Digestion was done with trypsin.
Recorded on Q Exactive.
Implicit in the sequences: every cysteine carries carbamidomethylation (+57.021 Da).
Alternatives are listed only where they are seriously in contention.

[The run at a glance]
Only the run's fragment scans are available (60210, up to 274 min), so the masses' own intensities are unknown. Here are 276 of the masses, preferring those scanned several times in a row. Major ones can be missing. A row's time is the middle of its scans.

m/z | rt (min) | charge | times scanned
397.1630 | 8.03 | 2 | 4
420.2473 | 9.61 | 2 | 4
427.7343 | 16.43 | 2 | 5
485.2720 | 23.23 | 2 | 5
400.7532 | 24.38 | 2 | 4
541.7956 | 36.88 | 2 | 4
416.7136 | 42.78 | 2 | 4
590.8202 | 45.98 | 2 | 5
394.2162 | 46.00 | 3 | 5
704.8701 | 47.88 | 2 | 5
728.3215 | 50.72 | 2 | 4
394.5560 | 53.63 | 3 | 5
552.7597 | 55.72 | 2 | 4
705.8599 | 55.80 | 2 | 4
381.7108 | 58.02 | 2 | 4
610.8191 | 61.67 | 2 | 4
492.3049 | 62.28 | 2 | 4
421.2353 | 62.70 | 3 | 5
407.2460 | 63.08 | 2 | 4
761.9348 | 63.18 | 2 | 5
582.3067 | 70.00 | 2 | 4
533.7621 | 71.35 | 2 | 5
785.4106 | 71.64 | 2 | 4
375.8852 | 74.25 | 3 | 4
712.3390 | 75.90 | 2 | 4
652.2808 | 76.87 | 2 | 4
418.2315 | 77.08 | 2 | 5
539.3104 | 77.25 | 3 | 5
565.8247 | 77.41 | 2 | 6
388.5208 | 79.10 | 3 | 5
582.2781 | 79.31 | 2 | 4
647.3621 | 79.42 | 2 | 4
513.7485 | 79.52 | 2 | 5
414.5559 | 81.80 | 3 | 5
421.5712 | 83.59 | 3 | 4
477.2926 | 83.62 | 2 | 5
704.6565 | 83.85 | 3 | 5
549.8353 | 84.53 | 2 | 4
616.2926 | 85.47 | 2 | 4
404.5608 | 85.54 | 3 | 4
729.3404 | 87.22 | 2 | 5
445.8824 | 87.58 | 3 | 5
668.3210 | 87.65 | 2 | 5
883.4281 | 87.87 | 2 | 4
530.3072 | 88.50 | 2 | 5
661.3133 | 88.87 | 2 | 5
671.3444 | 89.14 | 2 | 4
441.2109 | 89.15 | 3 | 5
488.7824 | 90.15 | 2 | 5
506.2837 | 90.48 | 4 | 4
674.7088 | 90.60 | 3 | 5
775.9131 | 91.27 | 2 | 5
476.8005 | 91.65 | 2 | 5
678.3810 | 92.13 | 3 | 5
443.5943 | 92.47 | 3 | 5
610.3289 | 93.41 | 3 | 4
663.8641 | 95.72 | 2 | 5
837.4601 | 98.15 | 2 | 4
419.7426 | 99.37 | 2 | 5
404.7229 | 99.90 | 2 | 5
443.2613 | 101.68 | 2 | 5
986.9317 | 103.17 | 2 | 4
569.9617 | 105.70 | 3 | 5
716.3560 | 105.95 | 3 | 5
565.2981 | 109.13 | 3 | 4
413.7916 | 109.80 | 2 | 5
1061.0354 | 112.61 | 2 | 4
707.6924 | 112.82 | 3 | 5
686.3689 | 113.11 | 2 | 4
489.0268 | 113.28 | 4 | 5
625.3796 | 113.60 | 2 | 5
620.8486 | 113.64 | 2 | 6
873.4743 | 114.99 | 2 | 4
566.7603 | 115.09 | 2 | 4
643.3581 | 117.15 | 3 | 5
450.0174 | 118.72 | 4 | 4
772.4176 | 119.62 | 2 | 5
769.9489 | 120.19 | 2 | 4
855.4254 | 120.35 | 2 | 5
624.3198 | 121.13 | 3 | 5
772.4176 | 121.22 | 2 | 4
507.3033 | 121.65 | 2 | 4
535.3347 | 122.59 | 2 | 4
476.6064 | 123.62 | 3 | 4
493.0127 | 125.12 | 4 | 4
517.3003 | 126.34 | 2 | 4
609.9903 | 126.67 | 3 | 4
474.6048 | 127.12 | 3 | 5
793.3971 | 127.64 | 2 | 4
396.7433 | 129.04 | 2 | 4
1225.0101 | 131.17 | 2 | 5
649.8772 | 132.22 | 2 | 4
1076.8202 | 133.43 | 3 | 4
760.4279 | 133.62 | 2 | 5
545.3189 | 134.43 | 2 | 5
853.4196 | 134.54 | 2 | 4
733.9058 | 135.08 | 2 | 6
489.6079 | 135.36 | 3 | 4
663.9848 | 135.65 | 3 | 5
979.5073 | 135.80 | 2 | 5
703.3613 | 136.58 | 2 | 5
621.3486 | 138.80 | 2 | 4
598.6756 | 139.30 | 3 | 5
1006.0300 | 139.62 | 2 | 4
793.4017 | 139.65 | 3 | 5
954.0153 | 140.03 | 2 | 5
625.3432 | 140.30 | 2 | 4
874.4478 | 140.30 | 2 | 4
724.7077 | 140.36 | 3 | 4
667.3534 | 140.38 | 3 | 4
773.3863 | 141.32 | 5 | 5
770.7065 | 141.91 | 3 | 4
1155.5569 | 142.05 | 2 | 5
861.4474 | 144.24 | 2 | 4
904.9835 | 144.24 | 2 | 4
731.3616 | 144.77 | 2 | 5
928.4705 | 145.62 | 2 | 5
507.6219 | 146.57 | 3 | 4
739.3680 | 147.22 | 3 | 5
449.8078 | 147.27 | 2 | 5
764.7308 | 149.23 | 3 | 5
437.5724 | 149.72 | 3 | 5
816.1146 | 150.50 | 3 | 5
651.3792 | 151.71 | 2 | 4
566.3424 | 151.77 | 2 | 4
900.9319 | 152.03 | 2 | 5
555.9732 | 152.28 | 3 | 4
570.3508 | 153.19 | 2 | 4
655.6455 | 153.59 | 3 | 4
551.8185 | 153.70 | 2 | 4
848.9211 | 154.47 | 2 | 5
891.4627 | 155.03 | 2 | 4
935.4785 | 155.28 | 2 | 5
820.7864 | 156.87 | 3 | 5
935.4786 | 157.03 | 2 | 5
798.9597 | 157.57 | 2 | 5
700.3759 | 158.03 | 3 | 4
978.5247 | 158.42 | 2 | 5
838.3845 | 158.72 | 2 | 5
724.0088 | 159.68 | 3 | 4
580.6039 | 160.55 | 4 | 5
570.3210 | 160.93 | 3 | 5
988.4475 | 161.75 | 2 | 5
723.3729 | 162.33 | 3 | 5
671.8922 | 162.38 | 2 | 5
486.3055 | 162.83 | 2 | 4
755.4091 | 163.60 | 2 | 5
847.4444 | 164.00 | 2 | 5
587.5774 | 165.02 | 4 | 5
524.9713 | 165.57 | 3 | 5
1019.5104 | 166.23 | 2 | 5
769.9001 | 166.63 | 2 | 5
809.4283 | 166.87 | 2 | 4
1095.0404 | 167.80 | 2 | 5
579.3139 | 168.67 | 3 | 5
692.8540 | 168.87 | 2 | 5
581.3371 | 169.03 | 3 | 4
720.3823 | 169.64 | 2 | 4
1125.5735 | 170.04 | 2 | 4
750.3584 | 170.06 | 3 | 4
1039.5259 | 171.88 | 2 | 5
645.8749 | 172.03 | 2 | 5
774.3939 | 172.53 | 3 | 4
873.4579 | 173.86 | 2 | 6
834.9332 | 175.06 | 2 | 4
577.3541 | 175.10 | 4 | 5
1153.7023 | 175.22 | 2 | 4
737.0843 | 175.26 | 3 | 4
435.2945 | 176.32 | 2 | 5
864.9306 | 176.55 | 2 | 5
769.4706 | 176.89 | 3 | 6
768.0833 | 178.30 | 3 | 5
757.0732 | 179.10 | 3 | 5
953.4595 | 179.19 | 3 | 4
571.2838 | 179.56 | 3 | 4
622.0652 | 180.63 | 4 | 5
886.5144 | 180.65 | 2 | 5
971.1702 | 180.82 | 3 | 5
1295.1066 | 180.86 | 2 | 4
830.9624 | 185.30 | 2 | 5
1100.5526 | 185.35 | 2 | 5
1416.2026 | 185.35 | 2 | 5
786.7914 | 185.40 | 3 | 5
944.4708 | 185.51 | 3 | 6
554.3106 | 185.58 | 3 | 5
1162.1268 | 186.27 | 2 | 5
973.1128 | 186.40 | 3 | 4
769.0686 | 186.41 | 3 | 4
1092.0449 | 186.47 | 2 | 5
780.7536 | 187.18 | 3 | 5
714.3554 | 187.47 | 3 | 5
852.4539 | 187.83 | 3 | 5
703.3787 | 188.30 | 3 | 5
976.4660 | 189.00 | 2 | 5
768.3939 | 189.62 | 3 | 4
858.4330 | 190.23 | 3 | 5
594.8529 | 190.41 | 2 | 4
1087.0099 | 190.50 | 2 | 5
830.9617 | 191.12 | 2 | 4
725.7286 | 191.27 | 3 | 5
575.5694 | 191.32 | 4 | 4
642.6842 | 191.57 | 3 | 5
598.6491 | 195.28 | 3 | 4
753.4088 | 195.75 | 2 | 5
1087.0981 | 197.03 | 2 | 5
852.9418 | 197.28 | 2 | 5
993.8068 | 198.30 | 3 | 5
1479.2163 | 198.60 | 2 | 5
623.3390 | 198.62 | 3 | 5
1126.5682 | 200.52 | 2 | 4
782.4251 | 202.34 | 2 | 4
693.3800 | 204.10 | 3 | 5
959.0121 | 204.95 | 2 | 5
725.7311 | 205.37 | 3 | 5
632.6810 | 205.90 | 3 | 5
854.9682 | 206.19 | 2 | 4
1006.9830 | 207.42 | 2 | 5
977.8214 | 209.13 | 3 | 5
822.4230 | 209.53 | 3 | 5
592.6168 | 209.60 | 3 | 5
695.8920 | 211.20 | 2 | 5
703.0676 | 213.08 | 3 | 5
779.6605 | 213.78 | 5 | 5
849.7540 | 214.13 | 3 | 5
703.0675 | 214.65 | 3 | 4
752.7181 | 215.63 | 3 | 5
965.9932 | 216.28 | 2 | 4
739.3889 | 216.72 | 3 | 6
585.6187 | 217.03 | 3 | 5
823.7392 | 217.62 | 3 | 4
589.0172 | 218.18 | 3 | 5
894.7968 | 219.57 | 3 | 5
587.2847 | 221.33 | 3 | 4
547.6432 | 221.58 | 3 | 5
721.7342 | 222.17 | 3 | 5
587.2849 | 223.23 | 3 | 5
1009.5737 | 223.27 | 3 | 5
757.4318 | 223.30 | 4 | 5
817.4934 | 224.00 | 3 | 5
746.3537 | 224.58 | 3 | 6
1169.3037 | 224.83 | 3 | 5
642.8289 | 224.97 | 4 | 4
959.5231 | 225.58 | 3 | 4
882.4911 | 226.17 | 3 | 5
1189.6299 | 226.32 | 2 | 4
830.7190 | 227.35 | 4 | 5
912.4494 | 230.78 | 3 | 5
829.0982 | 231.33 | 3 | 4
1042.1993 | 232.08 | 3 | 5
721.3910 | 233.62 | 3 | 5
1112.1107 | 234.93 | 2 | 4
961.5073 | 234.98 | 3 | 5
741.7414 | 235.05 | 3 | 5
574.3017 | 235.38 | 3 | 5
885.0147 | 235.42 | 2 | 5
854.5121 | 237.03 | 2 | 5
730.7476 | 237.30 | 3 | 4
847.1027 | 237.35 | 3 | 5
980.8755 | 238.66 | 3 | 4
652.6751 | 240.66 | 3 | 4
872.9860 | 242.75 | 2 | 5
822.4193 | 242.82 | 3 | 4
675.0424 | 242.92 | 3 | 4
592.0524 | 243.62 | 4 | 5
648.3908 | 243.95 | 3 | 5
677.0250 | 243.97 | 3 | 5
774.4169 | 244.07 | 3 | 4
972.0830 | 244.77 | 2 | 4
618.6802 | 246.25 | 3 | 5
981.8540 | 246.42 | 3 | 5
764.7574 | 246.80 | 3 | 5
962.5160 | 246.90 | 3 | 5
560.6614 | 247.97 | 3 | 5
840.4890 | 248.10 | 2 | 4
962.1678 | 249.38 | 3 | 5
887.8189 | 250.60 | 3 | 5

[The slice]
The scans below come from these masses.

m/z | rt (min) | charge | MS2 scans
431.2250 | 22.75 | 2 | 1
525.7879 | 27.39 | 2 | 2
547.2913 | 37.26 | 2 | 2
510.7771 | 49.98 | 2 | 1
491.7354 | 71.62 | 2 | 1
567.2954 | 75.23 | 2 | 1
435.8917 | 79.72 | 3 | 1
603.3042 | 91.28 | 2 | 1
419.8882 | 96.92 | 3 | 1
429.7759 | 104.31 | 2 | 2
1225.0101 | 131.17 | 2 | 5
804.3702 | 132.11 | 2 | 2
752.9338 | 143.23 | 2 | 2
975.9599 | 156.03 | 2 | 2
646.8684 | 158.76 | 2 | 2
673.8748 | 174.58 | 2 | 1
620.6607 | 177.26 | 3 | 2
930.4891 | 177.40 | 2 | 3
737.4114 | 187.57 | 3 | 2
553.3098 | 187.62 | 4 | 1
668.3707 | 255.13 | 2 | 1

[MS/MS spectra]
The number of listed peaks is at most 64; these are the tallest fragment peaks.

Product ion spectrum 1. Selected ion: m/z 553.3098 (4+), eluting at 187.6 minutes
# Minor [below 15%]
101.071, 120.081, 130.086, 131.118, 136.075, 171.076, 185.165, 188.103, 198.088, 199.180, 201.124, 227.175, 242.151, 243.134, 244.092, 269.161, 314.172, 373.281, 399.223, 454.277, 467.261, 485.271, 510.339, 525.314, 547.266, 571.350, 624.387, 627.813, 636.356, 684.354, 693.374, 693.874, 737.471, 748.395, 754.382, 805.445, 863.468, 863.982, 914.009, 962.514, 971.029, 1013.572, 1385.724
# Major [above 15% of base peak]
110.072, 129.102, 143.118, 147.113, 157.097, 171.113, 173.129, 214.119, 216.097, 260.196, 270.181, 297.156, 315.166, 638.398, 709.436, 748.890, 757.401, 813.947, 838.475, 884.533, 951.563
Leading candidate: VAVNTVIQNEKEFLDHIIK, confident
Fragment matches: 101.071 = imm Q | 110.072 = imm H | 120.081 = imm F | 129.102 = y1-H2O | 130.086 = y1-NH3 | 143.118 = a2 | 147.113 = y1 | 171.113 = b2 | 173.129 = internal TV-CO | 188.103 = internal NT-CO | 198.088 = internal NT-H2O | 199.180 = internal II-CO | 201.124 = internal TV | 214.119 = internal VN | 216.097 = internal NT | 227.175 = internal II | 242.151 = internal IQ | 244.092 = internal NE | 260.196 = y2 | 270.181 = b3 | 297.156 = internal VNT-H2O | 315.166 = internal VNT | 373.281 = y3 | 467.261 = b5-H2O | 485.271 = b5 | 510.339 = y4 | 636.356 = y10^2 | 693.374 = y11^2 | 693.874 = y11^2 iso1 | 748.395 = y12-H2O^2 | 748.890 = y12-NH3^2 | 757.401 = y12^2 | 813.947 = y13^2 | 863.468 = y14^2 | 914.009 = y15^2 | 962.514 = y16-NH3^2 | 971.029 = y16^2 | 1385.724 = y11

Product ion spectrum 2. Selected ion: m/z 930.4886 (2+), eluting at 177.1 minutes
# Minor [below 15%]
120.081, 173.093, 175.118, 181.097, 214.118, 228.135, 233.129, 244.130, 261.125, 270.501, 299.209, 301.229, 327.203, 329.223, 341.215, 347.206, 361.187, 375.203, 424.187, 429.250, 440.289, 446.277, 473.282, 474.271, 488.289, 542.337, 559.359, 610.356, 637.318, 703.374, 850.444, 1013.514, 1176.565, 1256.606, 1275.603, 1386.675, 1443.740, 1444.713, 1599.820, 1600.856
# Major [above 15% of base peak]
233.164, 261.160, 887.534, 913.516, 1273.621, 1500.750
Leading candidate: IFVGGLPYYFTEAQVR, confident
Fragment matches: 120.081 = imm F | 175.118 = y1 | 214.118 = internal VGG | 228.135 = internal QV | 233.129 = internal PY-CO | 233.164 = a2 | 261.125 = internal PY | 261.160 = b2 | 327.203 = internal VGGL | 361.187 = internal FVGG | 424.187 = internal PYY | 446.277 = a5 | 473.282 = y4 | 474.271 = b5 | 637.318 = y10^2 | 703.374 = y6 | 850.444 = y7 | 1013.514 = y8 | 1176.565 = y9 | 1256.606 = y10-NH3 | 1273.621 = y10 | 1443.740 = y12 | 1500.750 = y13 | 1599.820 = y14

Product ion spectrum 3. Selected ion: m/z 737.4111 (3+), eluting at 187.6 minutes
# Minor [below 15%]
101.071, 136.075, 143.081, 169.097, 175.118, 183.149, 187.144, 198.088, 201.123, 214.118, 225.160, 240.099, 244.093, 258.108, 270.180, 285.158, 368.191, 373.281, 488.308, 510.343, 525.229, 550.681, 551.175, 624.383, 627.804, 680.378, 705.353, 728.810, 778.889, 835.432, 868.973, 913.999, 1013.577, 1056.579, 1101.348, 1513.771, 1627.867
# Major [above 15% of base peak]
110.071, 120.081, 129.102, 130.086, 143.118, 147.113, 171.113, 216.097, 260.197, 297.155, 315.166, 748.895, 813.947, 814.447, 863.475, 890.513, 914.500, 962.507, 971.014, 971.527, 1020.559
Same neutral mass as scan 1, at another charge and at about the same time. Recurring here: scan 1's y1, y2, y3, y4, y13^2, y14^2, y15^2 and y16^2.
Leading candidate: VAVNTVIQNEKEFLDHIIK, confident
Fragment matches: 101.071 = imm Q | 110.071 = imm H | 120.081 = imm F | 129.102 = y1-H2O | 130.086 = y1-NH3 | 143.118 = a2 | 147.113 = y1 | 171.113 = b2 | 187.144 = y3^2 | 198.088 = internal NT-H2O | 201.123 = internal TV | 214.118 = internal VN | 216.097 = internal NT | 244.093 = internal NE | 260.197 = y2 | 270.180 = b3 | 285.158 = internal AVN | 297.155 = internal VNT-H2O | 315.166 = internal VNT | 373.281 = y3 | 510.343 = y4 | 748.895 = y12-NH3^2 | 813.947 = y13^2 | 814.447 = y13^2 iso1 | 863.475 = y14^2 | 913.999 = y15^2 | 962.507 = y16-NH3^2 | 971.014 = y16^2 | 1020.559 = y17^2

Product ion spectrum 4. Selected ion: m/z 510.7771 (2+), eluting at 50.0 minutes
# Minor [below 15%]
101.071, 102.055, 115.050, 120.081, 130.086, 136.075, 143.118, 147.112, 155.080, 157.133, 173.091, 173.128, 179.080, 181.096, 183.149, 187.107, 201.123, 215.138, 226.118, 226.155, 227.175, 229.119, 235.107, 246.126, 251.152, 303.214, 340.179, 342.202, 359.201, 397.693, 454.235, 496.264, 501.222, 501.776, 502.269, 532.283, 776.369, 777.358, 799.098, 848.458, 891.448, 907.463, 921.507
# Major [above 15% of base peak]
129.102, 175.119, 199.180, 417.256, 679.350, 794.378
Leading candidate: LIDFDNKR, confident
Fragment matches: 120.081 = imm F | 175.119 = y1 | 199.180 = a2 | 201.123 = internal ID-CO | 227.175 = b2 | 229.119 = internal ID | 303.214 = y2 | 340.179 = y5^2 | 342.202 = b3 | 397.693 = y6^2 | 417.256 = y3 | 454.235 = y7^2 | 501.776 = prec-H2O^2 | 532.283 = y4 | 679.350 = y5 | 776.369 = y6-H2O | 777.358 = y6-NH3 | 794.378 = y6 | 907.463 = y7

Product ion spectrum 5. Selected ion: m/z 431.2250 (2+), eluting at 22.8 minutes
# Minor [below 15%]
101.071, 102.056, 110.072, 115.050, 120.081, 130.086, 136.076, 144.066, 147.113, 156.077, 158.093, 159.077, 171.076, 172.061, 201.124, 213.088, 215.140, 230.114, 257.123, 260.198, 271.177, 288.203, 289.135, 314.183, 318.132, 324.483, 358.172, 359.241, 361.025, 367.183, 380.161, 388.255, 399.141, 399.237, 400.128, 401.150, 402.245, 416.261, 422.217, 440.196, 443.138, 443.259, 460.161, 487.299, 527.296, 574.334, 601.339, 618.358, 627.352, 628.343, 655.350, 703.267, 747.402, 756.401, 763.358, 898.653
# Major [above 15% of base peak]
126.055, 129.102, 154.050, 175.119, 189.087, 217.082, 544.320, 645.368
Leading candidate: SETGAQIR, confident
Fragment matches: 101.071 = imm Q | 102.056 = imm E | 158.093 = y1-NH3 | 159.077 = internal TG | 175.119 = y1 | 189.087 = a2 | 217.082 = b2 | 230.114 = internal TGA | 257.123 = internal GAQ | 271.177 = y2-NH3 | 288.203 = y2 | 314.183 = y6-H2O^2 | 318.132 = b3 | 358.172 = internal TGAQ | 399.237 = y3-NH3 | 416.261 = y3 | 422.217 = prec-H2O^2 | 487.299 = y4 | 527.296 = y5-NH3 | 544.320 = y5 | 627.352 = y6-H2O | 628.343 = y6-NH3 | 645.368 = y6 | 756.401 = y7-H2O

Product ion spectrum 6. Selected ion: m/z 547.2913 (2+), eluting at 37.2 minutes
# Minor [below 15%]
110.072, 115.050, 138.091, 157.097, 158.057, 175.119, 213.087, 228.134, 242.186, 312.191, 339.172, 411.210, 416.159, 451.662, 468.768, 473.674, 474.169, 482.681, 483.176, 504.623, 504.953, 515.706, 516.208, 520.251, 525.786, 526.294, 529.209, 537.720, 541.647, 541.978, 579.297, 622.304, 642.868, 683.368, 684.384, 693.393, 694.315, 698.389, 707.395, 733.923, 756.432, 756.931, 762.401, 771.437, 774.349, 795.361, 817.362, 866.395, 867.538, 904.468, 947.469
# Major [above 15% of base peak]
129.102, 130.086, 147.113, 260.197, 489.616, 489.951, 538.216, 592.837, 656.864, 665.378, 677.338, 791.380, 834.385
Leading candidate: [Carbamyl]-NPRPNPDIK, probable
Fragment matches: 129.102 = y1-H2O | 130.086 = y1-NH3 | 147.113 = y1 | 158.057 = b1 | 242.186 = y2-H2O | 260.197 = y2 | 411.210 = b3 | 468.768 = y8^2 | 622.304 = b5 | 677.338 = internal PRPNPD | 683.368 = y6 | 817.362 = b7-NH3 | 834.385 = b7 | 947.469 = b8

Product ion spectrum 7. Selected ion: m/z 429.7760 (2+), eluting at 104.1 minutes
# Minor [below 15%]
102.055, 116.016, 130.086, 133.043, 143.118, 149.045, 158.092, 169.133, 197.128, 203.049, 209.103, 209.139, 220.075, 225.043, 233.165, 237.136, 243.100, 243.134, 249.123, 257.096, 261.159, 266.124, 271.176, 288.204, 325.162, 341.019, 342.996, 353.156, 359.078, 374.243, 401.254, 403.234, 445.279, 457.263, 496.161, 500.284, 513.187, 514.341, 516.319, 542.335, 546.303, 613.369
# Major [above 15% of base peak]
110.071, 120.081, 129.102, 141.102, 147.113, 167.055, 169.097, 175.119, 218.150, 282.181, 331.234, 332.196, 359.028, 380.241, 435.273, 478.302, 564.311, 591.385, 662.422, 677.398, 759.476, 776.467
Leading candidate: VPALFLAK, confident
Fragment matches: 120.081 = imm F | 129.102 = y1-H2O | 130.086 = y1-NH3 | 147.113 = y1 | 169.133 = a2 | 197.128 = b2 | 218.150 = y2 | 282.181 = internal PAL | 331.234 = y3 | 332.196 = internal ALF | 374.243 = internal LFL | 380.241 = y7^2 | 445.279 = internal ALFL | 478.302 = y4 | 542.335 = internal PALFL | 591.385 = y5 | 613.369 = internal PALFLA | 662.422 = y6 | 759.476 = y7
Probable co-eluting peptide: CSGAHVLEFLR, 3+, precursor 430.22. Ions: 175.119 = y1 | 288.204 = y2 | 435.273 = y3 | 513.187 = b5 | 564.311 = y4 | 677.398 = y5 | 776.467 = y6

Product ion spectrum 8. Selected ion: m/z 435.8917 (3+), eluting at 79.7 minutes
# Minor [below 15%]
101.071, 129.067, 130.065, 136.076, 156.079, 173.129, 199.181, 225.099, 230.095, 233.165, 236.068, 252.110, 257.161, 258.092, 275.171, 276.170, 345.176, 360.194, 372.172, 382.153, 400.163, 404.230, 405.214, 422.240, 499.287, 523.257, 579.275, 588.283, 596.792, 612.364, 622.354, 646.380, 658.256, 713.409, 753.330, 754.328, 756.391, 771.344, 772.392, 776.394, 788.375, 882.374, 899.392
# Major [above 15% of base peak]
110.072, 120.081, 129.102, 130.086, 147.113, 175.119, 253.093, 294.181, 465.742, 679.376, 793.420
Leading candidate: IFDHNGSLQFK, confident
Fragment matches: 101.071 = imm Q | 110.072 = imm H | 120.081 = imm F | 129.102 = y1-H2O | 130.086 = y1-NH3 | 147.113 = y1 | 225.099 = internal DH-CO | 233.165 = a2 | 252.110 = internal HN | 253.093 = internal DH | 276.170 = y2-H2O | 294.181 = y2 | 400.163 = internal FDH | 404.230 = y3-H2O | 405.214 = y3-NH3 | 422.240 = y3 | 465.742 = y8^2 | 523.257 = y9^2 | 588.283 = y10-NH3^2 | 596.792 = y10^2 | 622.354 = y5 | 679.376 = y6 | 753.330 = b7-H2O | 771.344 = b7 | 776.394 = y7-NH3 | 793.420 = y7

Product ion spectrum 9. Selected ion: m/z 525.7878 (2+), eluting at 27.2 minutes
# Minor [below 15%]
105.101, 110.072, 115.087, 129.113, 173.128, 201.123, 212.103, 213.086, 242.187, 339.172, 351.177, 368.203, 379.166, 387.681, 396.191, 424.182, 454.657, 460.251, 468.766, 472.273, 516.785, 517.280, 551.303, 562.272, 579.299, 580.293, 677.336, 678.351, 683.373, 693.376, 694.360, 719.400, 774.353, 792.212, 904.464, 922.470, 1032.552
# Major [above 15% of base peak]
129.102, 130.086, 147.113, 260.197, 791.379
Relative to scan 6, the neutral mass is about 43.01 Da lighter. The peaks in common include that scan's y1, y2, y6 and y8^2. Moved by the same mass: that scan's b3 to 368.203, b5 to 579.299, b7 to 791.379, b8 to 904.464.
Leading candidate: NPRPNPDIK, confident
Fragment matches: 129.102 = y1-H2O | 129.113 = imm R | 130.086 = y1-NH3 | 147.113 = y1 | 212.103 = b2 | 213.086 = internal PD | 242.187 = y2-H2O | 260.197 = y2 | 351.177 = b3-NH3 | 368.203 = b3 | 387.681 = b7-NH3^2 | 396.191 = b7^2 | 424.182 = internal PNPD | 460.251 = y8-NH3^2 | 468.766 = y8^2 | 472.273 = y4 | 516.785 = prec-H2O^2 | 551.303 = a5 | 562.272 = b5-NH3 | 579.299 = b5 | 677.336 = internal PRPNPD | 683.373 = y6 | 774.353 = b7-NH3 | 791.379 = b7 | 904.464 = b8

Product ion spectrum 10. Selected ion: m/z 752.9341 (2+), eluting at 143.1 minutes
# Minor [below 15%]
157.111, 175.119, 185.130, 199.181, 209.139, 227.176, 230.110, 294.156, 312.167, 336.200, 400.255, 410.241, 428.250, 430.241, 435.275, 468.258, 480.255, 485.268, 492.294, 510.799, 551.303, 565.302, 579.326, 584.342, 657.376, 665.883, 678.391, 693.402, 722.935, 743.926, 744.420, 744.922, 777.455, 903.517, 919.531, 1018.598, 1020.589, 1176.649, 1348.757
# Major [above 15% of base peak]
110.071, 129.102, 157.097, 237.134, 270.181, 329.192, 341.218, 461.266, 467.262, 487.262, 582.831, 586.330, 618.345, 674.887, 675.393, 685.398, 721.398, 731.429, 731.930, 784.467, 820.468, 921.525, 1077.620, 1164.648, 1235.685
Leading candidate: VLQSGVHVVVGTPGR, confident
Fragment matches: 110.071 = imm H | 129.102 = internal GV-CO | 157.097 = internal GV | 175.119 = y1 | 209.139 = internal VH-CO | 237.134 = internal VH | 294.156 = internal GVH | 312.167 = y3-NH3 | 329.192 = y3 | 336.200 = internal VHV | 341.218 = b3 | 400.255 = a4 | 410.241 = b4-H2O | 428.250 = b4 | 430.241 = y4 | 461.266 = y9^2 | 467.262 = b5-H2O | 485.268 = b5 | 487.262 = y5 | 510.799 = y10^2 | 582.831 = y12^2 | 584.342 = b6 | 586.330 = y6 | 665.883 = b14^2 | 685.398 = y7 | 693.402 = a7 | 721.398 = b7 | 743.926 = prec-H2O^2 | 744.420 = prec-NH3^2 | 744.922 = prec-NH3^2 iso1 | 784.467 = y8 | 820.468 = b8 | 903.517 = y9-H2O | 919.531 = b9 | 921.525 = y9 | 1018.598 = b10 | 1020.589 = y10 | 1077.620 = y11 | 1164.648 = y12

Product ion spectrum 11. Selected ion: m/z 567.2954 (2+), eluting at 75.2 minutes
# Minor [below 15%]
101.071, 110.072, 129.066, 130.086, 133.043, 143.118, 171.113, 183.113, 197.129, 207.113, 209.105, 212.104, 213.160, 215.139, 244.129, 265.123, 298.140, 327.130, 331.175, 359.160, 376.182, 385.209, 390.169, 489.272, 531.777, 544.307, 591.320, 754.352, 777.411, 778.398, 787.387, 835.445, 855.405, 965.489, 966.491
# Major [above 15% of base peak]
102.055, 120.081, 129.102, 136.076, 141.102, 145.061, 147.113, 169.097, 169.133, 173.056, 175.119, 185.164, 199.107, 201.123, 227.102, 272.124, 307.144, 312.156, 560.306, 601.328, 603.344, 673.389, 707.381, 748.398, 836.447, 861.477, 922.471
Leading candidate: APEYLALNDK, confident
Fragment matches: 102.055 = imm E | 129.102 = y1-H2O | 130.086 = y1-NH3 | 136.076 = imm Y | 141.102 = a2 | 147.113 = y1 | 169.097 = b2 | 244.129 = y2-H2O | 298.140 = b3 | 359.160 = y3-NH3 | 376.182 = y3 | 390.169 = internal PEY | 489.272 = y4 | 531.777 = y9^2 | 560.306 = y5 | 673.389 = y6 | 836.447 = y7 | 965.489 = y8 | 966.491 = y8 iso1

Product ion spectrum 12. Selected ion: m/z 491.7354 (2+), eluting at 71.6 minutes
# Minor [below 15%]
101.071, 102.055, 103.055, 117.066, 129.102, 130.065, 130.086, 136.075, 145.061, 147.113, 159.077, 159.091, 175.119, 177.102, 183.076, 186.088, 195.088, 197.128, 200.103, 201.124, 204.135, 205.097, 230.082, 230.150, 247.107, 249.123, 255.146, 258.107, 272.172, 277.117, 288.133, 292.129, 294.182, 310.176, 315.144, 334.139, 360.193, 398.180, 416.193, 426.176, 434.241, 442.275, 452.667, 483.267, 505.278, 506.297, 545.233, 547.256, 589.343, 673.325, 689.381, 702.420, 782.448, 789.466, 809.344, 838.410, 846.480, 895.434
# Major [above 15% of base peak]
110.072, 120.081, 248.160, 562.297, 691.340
Leading candidate: unidentified

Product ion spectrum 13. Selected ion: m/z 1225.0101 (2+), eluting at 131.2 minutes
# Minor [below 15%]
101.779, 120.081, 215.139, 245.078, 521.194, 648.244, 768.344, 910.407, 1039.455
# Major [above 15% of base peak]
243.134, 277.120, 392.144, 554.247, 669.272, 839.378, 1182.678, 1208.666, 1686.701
Leading candidate: LEFEDEPEYEEEAAVDYDEK, probable
Fragment matches: 120.081 = imm F | 215.139 = a2 | 243.134 = b2 | 245.078 = internal ED | 277.120 = internal EF | 392.144 = internal FED | 554.247 = y4 | 669.272 = y5 | 768.344 = y6 | 839.378 = y7 | 910.407 = y8 | 1039.455 = y9 | 1686.701 = y14

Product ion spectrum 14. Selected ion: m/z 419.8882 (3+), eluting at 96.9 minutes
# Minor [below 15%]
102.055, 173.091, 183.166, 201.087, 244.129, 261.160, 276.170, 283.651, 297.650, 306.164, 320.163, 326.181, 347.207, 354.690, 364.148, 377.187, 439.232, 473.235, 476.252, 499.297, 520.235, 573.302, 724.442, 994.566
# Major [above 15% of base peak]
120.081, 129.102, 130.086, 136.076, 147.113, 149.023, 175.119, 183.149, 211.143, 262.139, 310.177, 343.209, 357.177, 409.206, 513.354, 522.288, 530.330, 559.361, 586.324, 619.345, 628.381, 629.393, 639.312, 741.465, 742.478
Leading candidate: FKAEYPIFDK, confident
Fragment matches: 102.055 = imm E | 120.081 = imm F | 129.102 = y1-H2O | 130.086 = y1-NH3 | 136.076 = imm Y | 147.113 = y1 | 173.091 = internal AE-CO | 183.149 = internal PI-CO | 201.087 = internal AE | 211.143 = internal PI | 244.129 = y2-H2O | 261.160 = internal IF | 262.139 = y2 | 276.170 = b2 | 310.177 = y5^2 | 320.163 = b5^2 | 347.207 = b3 | 364.148 = internal AEY | 409.206 = y3 | 473.235 = internal PIFD | 476.252 = b4 | 522.288 = y4 | 619.345 = y5 | 639.312 = b5

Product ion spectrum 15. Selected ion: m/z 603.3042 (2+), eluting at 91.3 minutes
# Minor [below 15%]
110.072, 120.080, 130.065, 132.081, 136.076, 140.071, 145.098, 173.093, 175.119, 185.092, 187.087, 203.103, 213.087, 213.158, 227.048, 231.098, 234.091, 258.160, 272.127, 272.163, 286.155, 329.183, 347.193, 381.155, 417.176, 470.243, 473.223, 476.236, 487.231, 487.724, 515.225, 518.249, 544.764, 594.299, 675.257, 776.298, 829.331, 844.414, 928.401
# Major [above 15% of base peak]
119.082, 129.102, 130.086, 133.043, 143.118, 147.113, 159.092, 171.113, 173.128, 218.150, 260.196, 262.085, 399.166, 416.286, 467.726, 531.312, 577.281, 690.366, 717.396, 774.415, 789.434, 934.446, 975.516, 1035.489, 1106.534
Leading candidate: VATCGWDGVIK, confident
Fragment matches: 129.102 = y1-H2O | 130.086 = y1-NH3 | 133.043 = imm C(cam) | 143.118 = a2 | 145.098 = internal AT-CO | 147.113 = y1 | 159.092 = imm W | 171.113 = b2 | 173.093 = internal AT | 213.158 = internal VI | 234.091 = internal TC-CO | 260.196 = y2 | 262.085 = internal TC | 272.163 = b3 | 416.286 = y4 | 467.726 = y8^2 | 518.249 = y9^2 | 531.312 = y5 | 544.764 = y10-H2O^2 | 594.299 = prec-H2O^2 | 717.396 = y6 | 774.415 = y7 | 829.331 = b8-H2O | 928.401 = b9-H2O | 934.446 = y8 | 1035.489 = y9 | 1106.534 = y10

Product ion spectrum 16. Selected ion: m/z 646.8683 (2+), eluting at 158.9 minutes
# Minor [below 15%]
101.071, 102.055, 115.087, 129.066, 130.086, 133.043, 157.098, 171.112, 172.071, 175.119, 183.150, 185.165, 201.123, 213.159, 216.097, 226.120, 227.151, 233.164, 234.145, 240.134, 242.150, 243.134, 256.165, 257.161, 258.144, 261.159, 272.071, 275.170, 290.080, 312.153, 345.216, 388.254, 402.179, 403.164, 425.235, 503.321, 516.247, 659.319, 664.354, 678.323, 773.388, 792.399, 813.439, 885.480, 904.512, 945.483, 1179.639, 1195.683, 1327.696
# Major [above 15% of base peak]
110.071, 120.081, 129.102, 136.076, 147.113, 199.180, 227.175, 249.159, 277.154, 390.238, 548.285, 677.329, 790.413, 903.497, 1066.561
Leading candidate: IIYLLECLQK, confident
Fragment matches: 101.071 = imm Q | 102.055 = imm E | 129.102 = y1-H2O | 130.086 = y1-NH3 | 133.043 = imm C(cam) | 136.076 = imm Y | 147.113 = y1 | 199.180 = a2 | 227.175 = b2 | 242.150 = internal LQ | 243.134 = internal LE | 249.159 = internal IY-CO | 257.161 = y2-H2O | 258.144 = y2-NH3 | 272.071 = internal EC-H2O | 275.170 = y2 | 277.154 = internal IY | 290.080 = internal EC | 388.254 = y3 | 390.238 = b3 | 402.179 = internal CLQ | 403.164 = internal LEC | 503.321 = b4 | 516.247 = internal LLEC | 548.285 = y4 | 659.319 = y5-H2O | 677.329 = y5 | 773.388 = y6-NH3 | 790.413 = y6 | 885.480 = y7-H2O | 903.497 = y7 | 1066.561 = y8 | 1179.639 = y9

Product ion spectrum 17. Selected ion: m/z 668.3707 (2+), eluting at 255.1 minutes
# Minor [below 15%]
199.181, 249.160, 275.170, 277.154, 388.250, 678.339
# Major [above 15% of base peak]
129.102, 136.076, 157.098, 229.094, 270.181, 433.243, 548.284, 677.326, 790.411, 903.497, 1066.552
Compared with scan 16, this peptide measures about 43.00 Da heavier. Shared peaks include that scan's y2, y3, y4, y5, y6, y7 and y8. Moved by the same mass: that scan's b2 to 270.181, b3 to 433.243.
Leading candidate: [Carbamyl]-IIYLLECLQK, probable
Fragment matches: 129.102 = a1 | 136.076 = imm Y | 157.098 = b1 | 249.160 = internal IY-CO | 270.181 = b2 | 275.170 = y2 | 277.154 = internal IY | 388.250 = y3 | 433.243 = b3 | 548.284 = y4 | 677.326 = y5 | 790.411 = y6 | 903.497 = y7 | 1066.552 = y8

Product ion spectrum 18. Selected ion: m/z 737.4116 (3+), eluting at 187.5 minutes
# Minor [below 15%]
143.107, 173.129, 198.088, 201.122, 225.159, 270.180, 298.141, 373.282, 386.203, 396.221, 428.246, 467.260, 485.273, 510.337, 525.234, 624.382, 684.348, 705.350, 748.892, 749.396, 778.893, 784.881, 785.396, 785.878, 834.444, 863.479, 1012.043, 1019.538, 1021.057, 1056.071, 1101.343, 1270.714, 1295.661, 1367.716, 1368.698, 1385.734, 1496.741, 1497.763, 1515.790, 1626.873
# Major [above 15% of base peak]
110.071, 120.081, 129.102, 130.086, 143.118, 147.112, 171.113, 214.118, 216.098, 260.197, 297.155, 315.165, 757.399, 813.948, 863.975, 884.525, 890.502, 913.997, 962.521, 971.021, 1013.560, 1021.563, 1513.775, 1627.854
Same precursor as scan 3 and at about the same time. Shared peaks include that scan's y1, y2, y3, y4, y13^2, y14^2, y15^2 and y16^2.
Leading candidate: VAVNTVIQNEKEFLDHIIK, confident
Fragment matches: 110.071 = imm H | 120.081 = imm F | 129.102 = y1-H2O | 130.086 = y1-NH3 | 143.118 = a2 | 147.112 = y1 | 171.113 = b2 | 173.129 = internal TV-CO | 198.088 = internal NT-H2O | 201.122 = internal TV | 214.118 = internal VN | 216.098 = internal NT | 260.197 = y2 | 270.180 = b3 | 297.155 = internal VNT-H2O | 315.165 = internal VNT | 373.282 = y3 | 386.203 = internal AVNT | 428.246 = internal NTVI | 467.260 = b5-H2O | 485.273 = b5 | 510.337 = y4 | 748.892 = y12-NH3^2 | 749.396 = y12-NH3^2 iso1 | 757.399 = y12^2 | 813.948 = y13^2 | 863.479 = y14^2 | 863.975 = y14^2 iso1 | 913.997 = y15^2 | 962.521 = y16-NH3^2 | 971.021 = y16^2 | 1012.043 = y17-NH3^2 | 1056.071 = y18^2 | 1367.716 = y11-H2O | 1368.698 = y11-NH3 | 1385.734 = y11 | 1513.775 = y12 | 1626.873 = y13

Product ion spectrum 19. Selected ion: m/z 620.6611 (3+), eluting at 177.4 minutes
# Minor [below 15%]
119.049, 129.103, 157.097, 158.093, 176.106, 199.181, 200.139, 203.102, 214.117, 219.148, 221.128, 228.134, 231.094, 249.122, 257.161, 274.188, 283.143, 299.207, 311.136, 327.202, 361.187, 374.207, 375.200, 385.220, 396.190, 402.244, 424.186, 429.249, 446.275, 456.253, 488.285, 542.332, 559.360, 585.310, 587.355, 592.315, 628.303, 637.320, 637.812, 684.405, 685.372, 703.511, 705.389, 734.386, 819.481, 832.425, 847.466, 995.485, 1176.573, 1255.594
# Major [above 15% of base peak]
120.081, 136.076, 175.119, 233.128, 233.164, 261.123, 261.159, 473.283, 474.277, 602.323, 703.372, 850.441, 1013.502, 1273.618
The same neutral mass as scan 2, at another charge and at about the same time. Recurring here: scan 2's y1, y4, y6, y7, y8, y9, y10 and y10^2.
Leading candidate: IFVGGLPYYFTEAQVR, confident
Fragment matches: 120.081 = imm F | 129.103 = internal VG-CO | 136.076 = imm Y | 157.097 = internal VG | 158.093 = y1-NH3 | 175.119 = y1 | 200.139 = internal QV-CO | 214.117 = internal VGG | 221.128 = internal FT-CO | 228.134 = internal QV | 233.128 = internal PY-CO | 233.164 = a2 | 249.122 = internal FT | 257.161 = y2-NH3 | 261.123 = internal PY | 261.159 = b2 | 274.188 = y2 | 283.143 = internal YF-CO | 311.136 = internal YF | 327.202 = internal VGGL | 361.187 = internal FVGG | 374.207 = internal LPY | 385.220 = y3-NH3 | 402.244 = y3 | 424.186 = internal PYY | 446.275 = a5 | 473.283 = y4 | 474.277 = b5 | 559.360 = a6 | 587.355 = b6 | 602.323 = y5 | 628.303 = y10-H2O^2 | 637.320 = y10^2 | 684.405 = b7 | 703.372 = y6 | 832.425 = y7-H2O | 847.466 = b8 | 850.441 = y7 | 995.485 = y8-H2O | 1013.502 = y8 | 1176.573 = y9 | 1255.594 = y10-H2O | 1273.618 = y10

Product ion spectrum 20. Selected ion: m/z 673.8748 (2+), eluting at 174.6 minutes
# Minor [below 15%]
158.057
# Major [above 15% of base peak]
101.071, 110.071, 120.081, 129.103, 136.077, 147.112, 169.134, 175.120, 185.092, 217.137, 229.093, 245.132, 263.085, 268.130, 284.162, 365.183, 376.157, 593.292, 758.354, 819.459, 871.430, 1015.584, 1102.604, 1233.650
Leading candidate: IMSPVLLLDMSK, confident
Fragment matches: 129.103 = y1-H2O | 147.112 = y1 | 217.137 = a2 | 245.132 = b2 | 365.183 = y3 | 593.292 = y5 | 819.459 = y7 | 1015.584 = y9 | 1102.604 = y10 | 1233.650 = y11

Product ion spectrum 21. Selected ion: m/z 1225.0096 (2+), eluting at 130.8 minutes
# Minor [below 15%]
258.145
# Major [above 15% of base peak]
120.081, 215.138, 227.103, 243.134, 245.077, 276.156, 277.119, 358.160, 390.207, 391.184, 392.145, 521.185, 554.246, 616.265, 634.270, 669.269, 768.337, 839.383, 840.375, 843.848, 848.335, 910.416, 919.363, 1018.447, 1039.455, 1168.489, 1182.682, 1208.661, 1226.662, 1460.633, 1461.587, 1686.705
The same precursor as scan 13 and at about the same time. Recurring here: that scan's b2, y4, y5, y6, y7, y8, y9 and y14.
Leading candidate: LEFEDEPEYEEEAAVDYDEK, confident
Fragment matches: 120.081 = imm F | 215.138 = a2 | 227.103 = internal EP | 243.134 = b2 | 245.077 = internal ED | 258.145 = y2-H2O | 276.156 = y2 | 277.119 = internal EF | 390.207 = b3 | 391.184 = y3 | 392.145 = internal FED | 521.185 = internal EFED | 554.246 = y4 | 616.265 = b5-H2O | 634.270 = b5 | 669.269 = y5 | 768.337 = y6 | 839.383 = y7 | 843.848 = y14^2 | 910.416 = y8 | 1039.455 = y9 | 1168.489 = y10 | 1460.633 = y12 | 1686.705 = y14

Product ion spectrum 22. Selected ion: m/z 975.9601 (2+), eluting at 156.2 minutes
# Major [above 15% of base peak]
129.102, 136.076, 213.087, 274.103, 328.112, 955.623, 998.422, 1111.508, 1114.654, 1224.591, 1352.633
Leading candidate: SADPDIQLICDDSNIFK, probable
Fragment matches: 129.102 = y1-H2O | 213.087 = internal DP | 274.103 = b3 | 328.112 = internal DPD | 998.422 = y8 | 1111.508 = y9 | 1224.591 = y10

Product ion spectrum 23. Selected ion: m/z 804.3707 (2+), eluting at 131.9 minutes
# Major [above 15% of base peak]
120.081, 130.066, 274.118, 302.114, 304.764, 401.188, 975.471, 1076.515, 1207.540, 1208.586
Leading candidate: DWVMTCEALNNVR, probable
Fragment matches: 274.118 = a2 | 302.114 = b2 | 401.188 = b3 | 975.471 = y8 | 1076.515 = y9 | 1207.540 = y10

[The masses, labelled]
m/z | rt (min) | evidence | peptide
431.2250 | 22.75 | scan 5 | SETGAQIR
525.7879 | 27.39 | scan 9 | NPRPNPDIK
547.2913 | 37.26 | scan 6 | [Carbamyl]-NPRPNPDIK
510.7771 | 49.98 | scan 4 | LIDFDNKR
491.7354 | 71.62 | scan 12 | unlabelled
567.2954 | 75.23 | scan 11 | APEYLALNDK
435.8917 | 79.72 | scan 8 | IFDHNGSLQFK
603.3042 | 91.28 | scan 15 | VATCGWDGVIK
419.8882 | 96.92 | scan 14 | FKAEYPIFDK
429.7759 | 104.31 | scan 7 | VPALFLAK
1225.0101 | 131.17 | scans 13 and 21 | LEFEDEPEYEEEAAVDYDEK
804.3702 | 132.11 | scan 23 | DWVMTCEALNNVR
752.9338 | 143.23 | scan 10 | VLQSGVHVVVGTPGR
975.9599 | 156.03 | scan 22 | SADPDIQLICDDSNIFK
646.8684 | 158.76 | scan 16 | IIYLLECLQK
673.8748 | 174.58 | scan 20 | IMSPVLLLDMSK
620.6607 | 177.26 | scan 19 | IFVGGLPYYFTEAQVR
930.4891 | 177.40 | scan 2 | IFVGGLPYYFTEAQVR
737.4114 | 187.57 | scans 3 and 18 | VAVNTVIQNEKEFLDHIIK
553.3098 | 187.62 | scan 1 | VAVNTVIQNEKEFLDHIIK
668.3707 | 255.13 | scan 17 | [Carbamyl]-IIYLLECLQK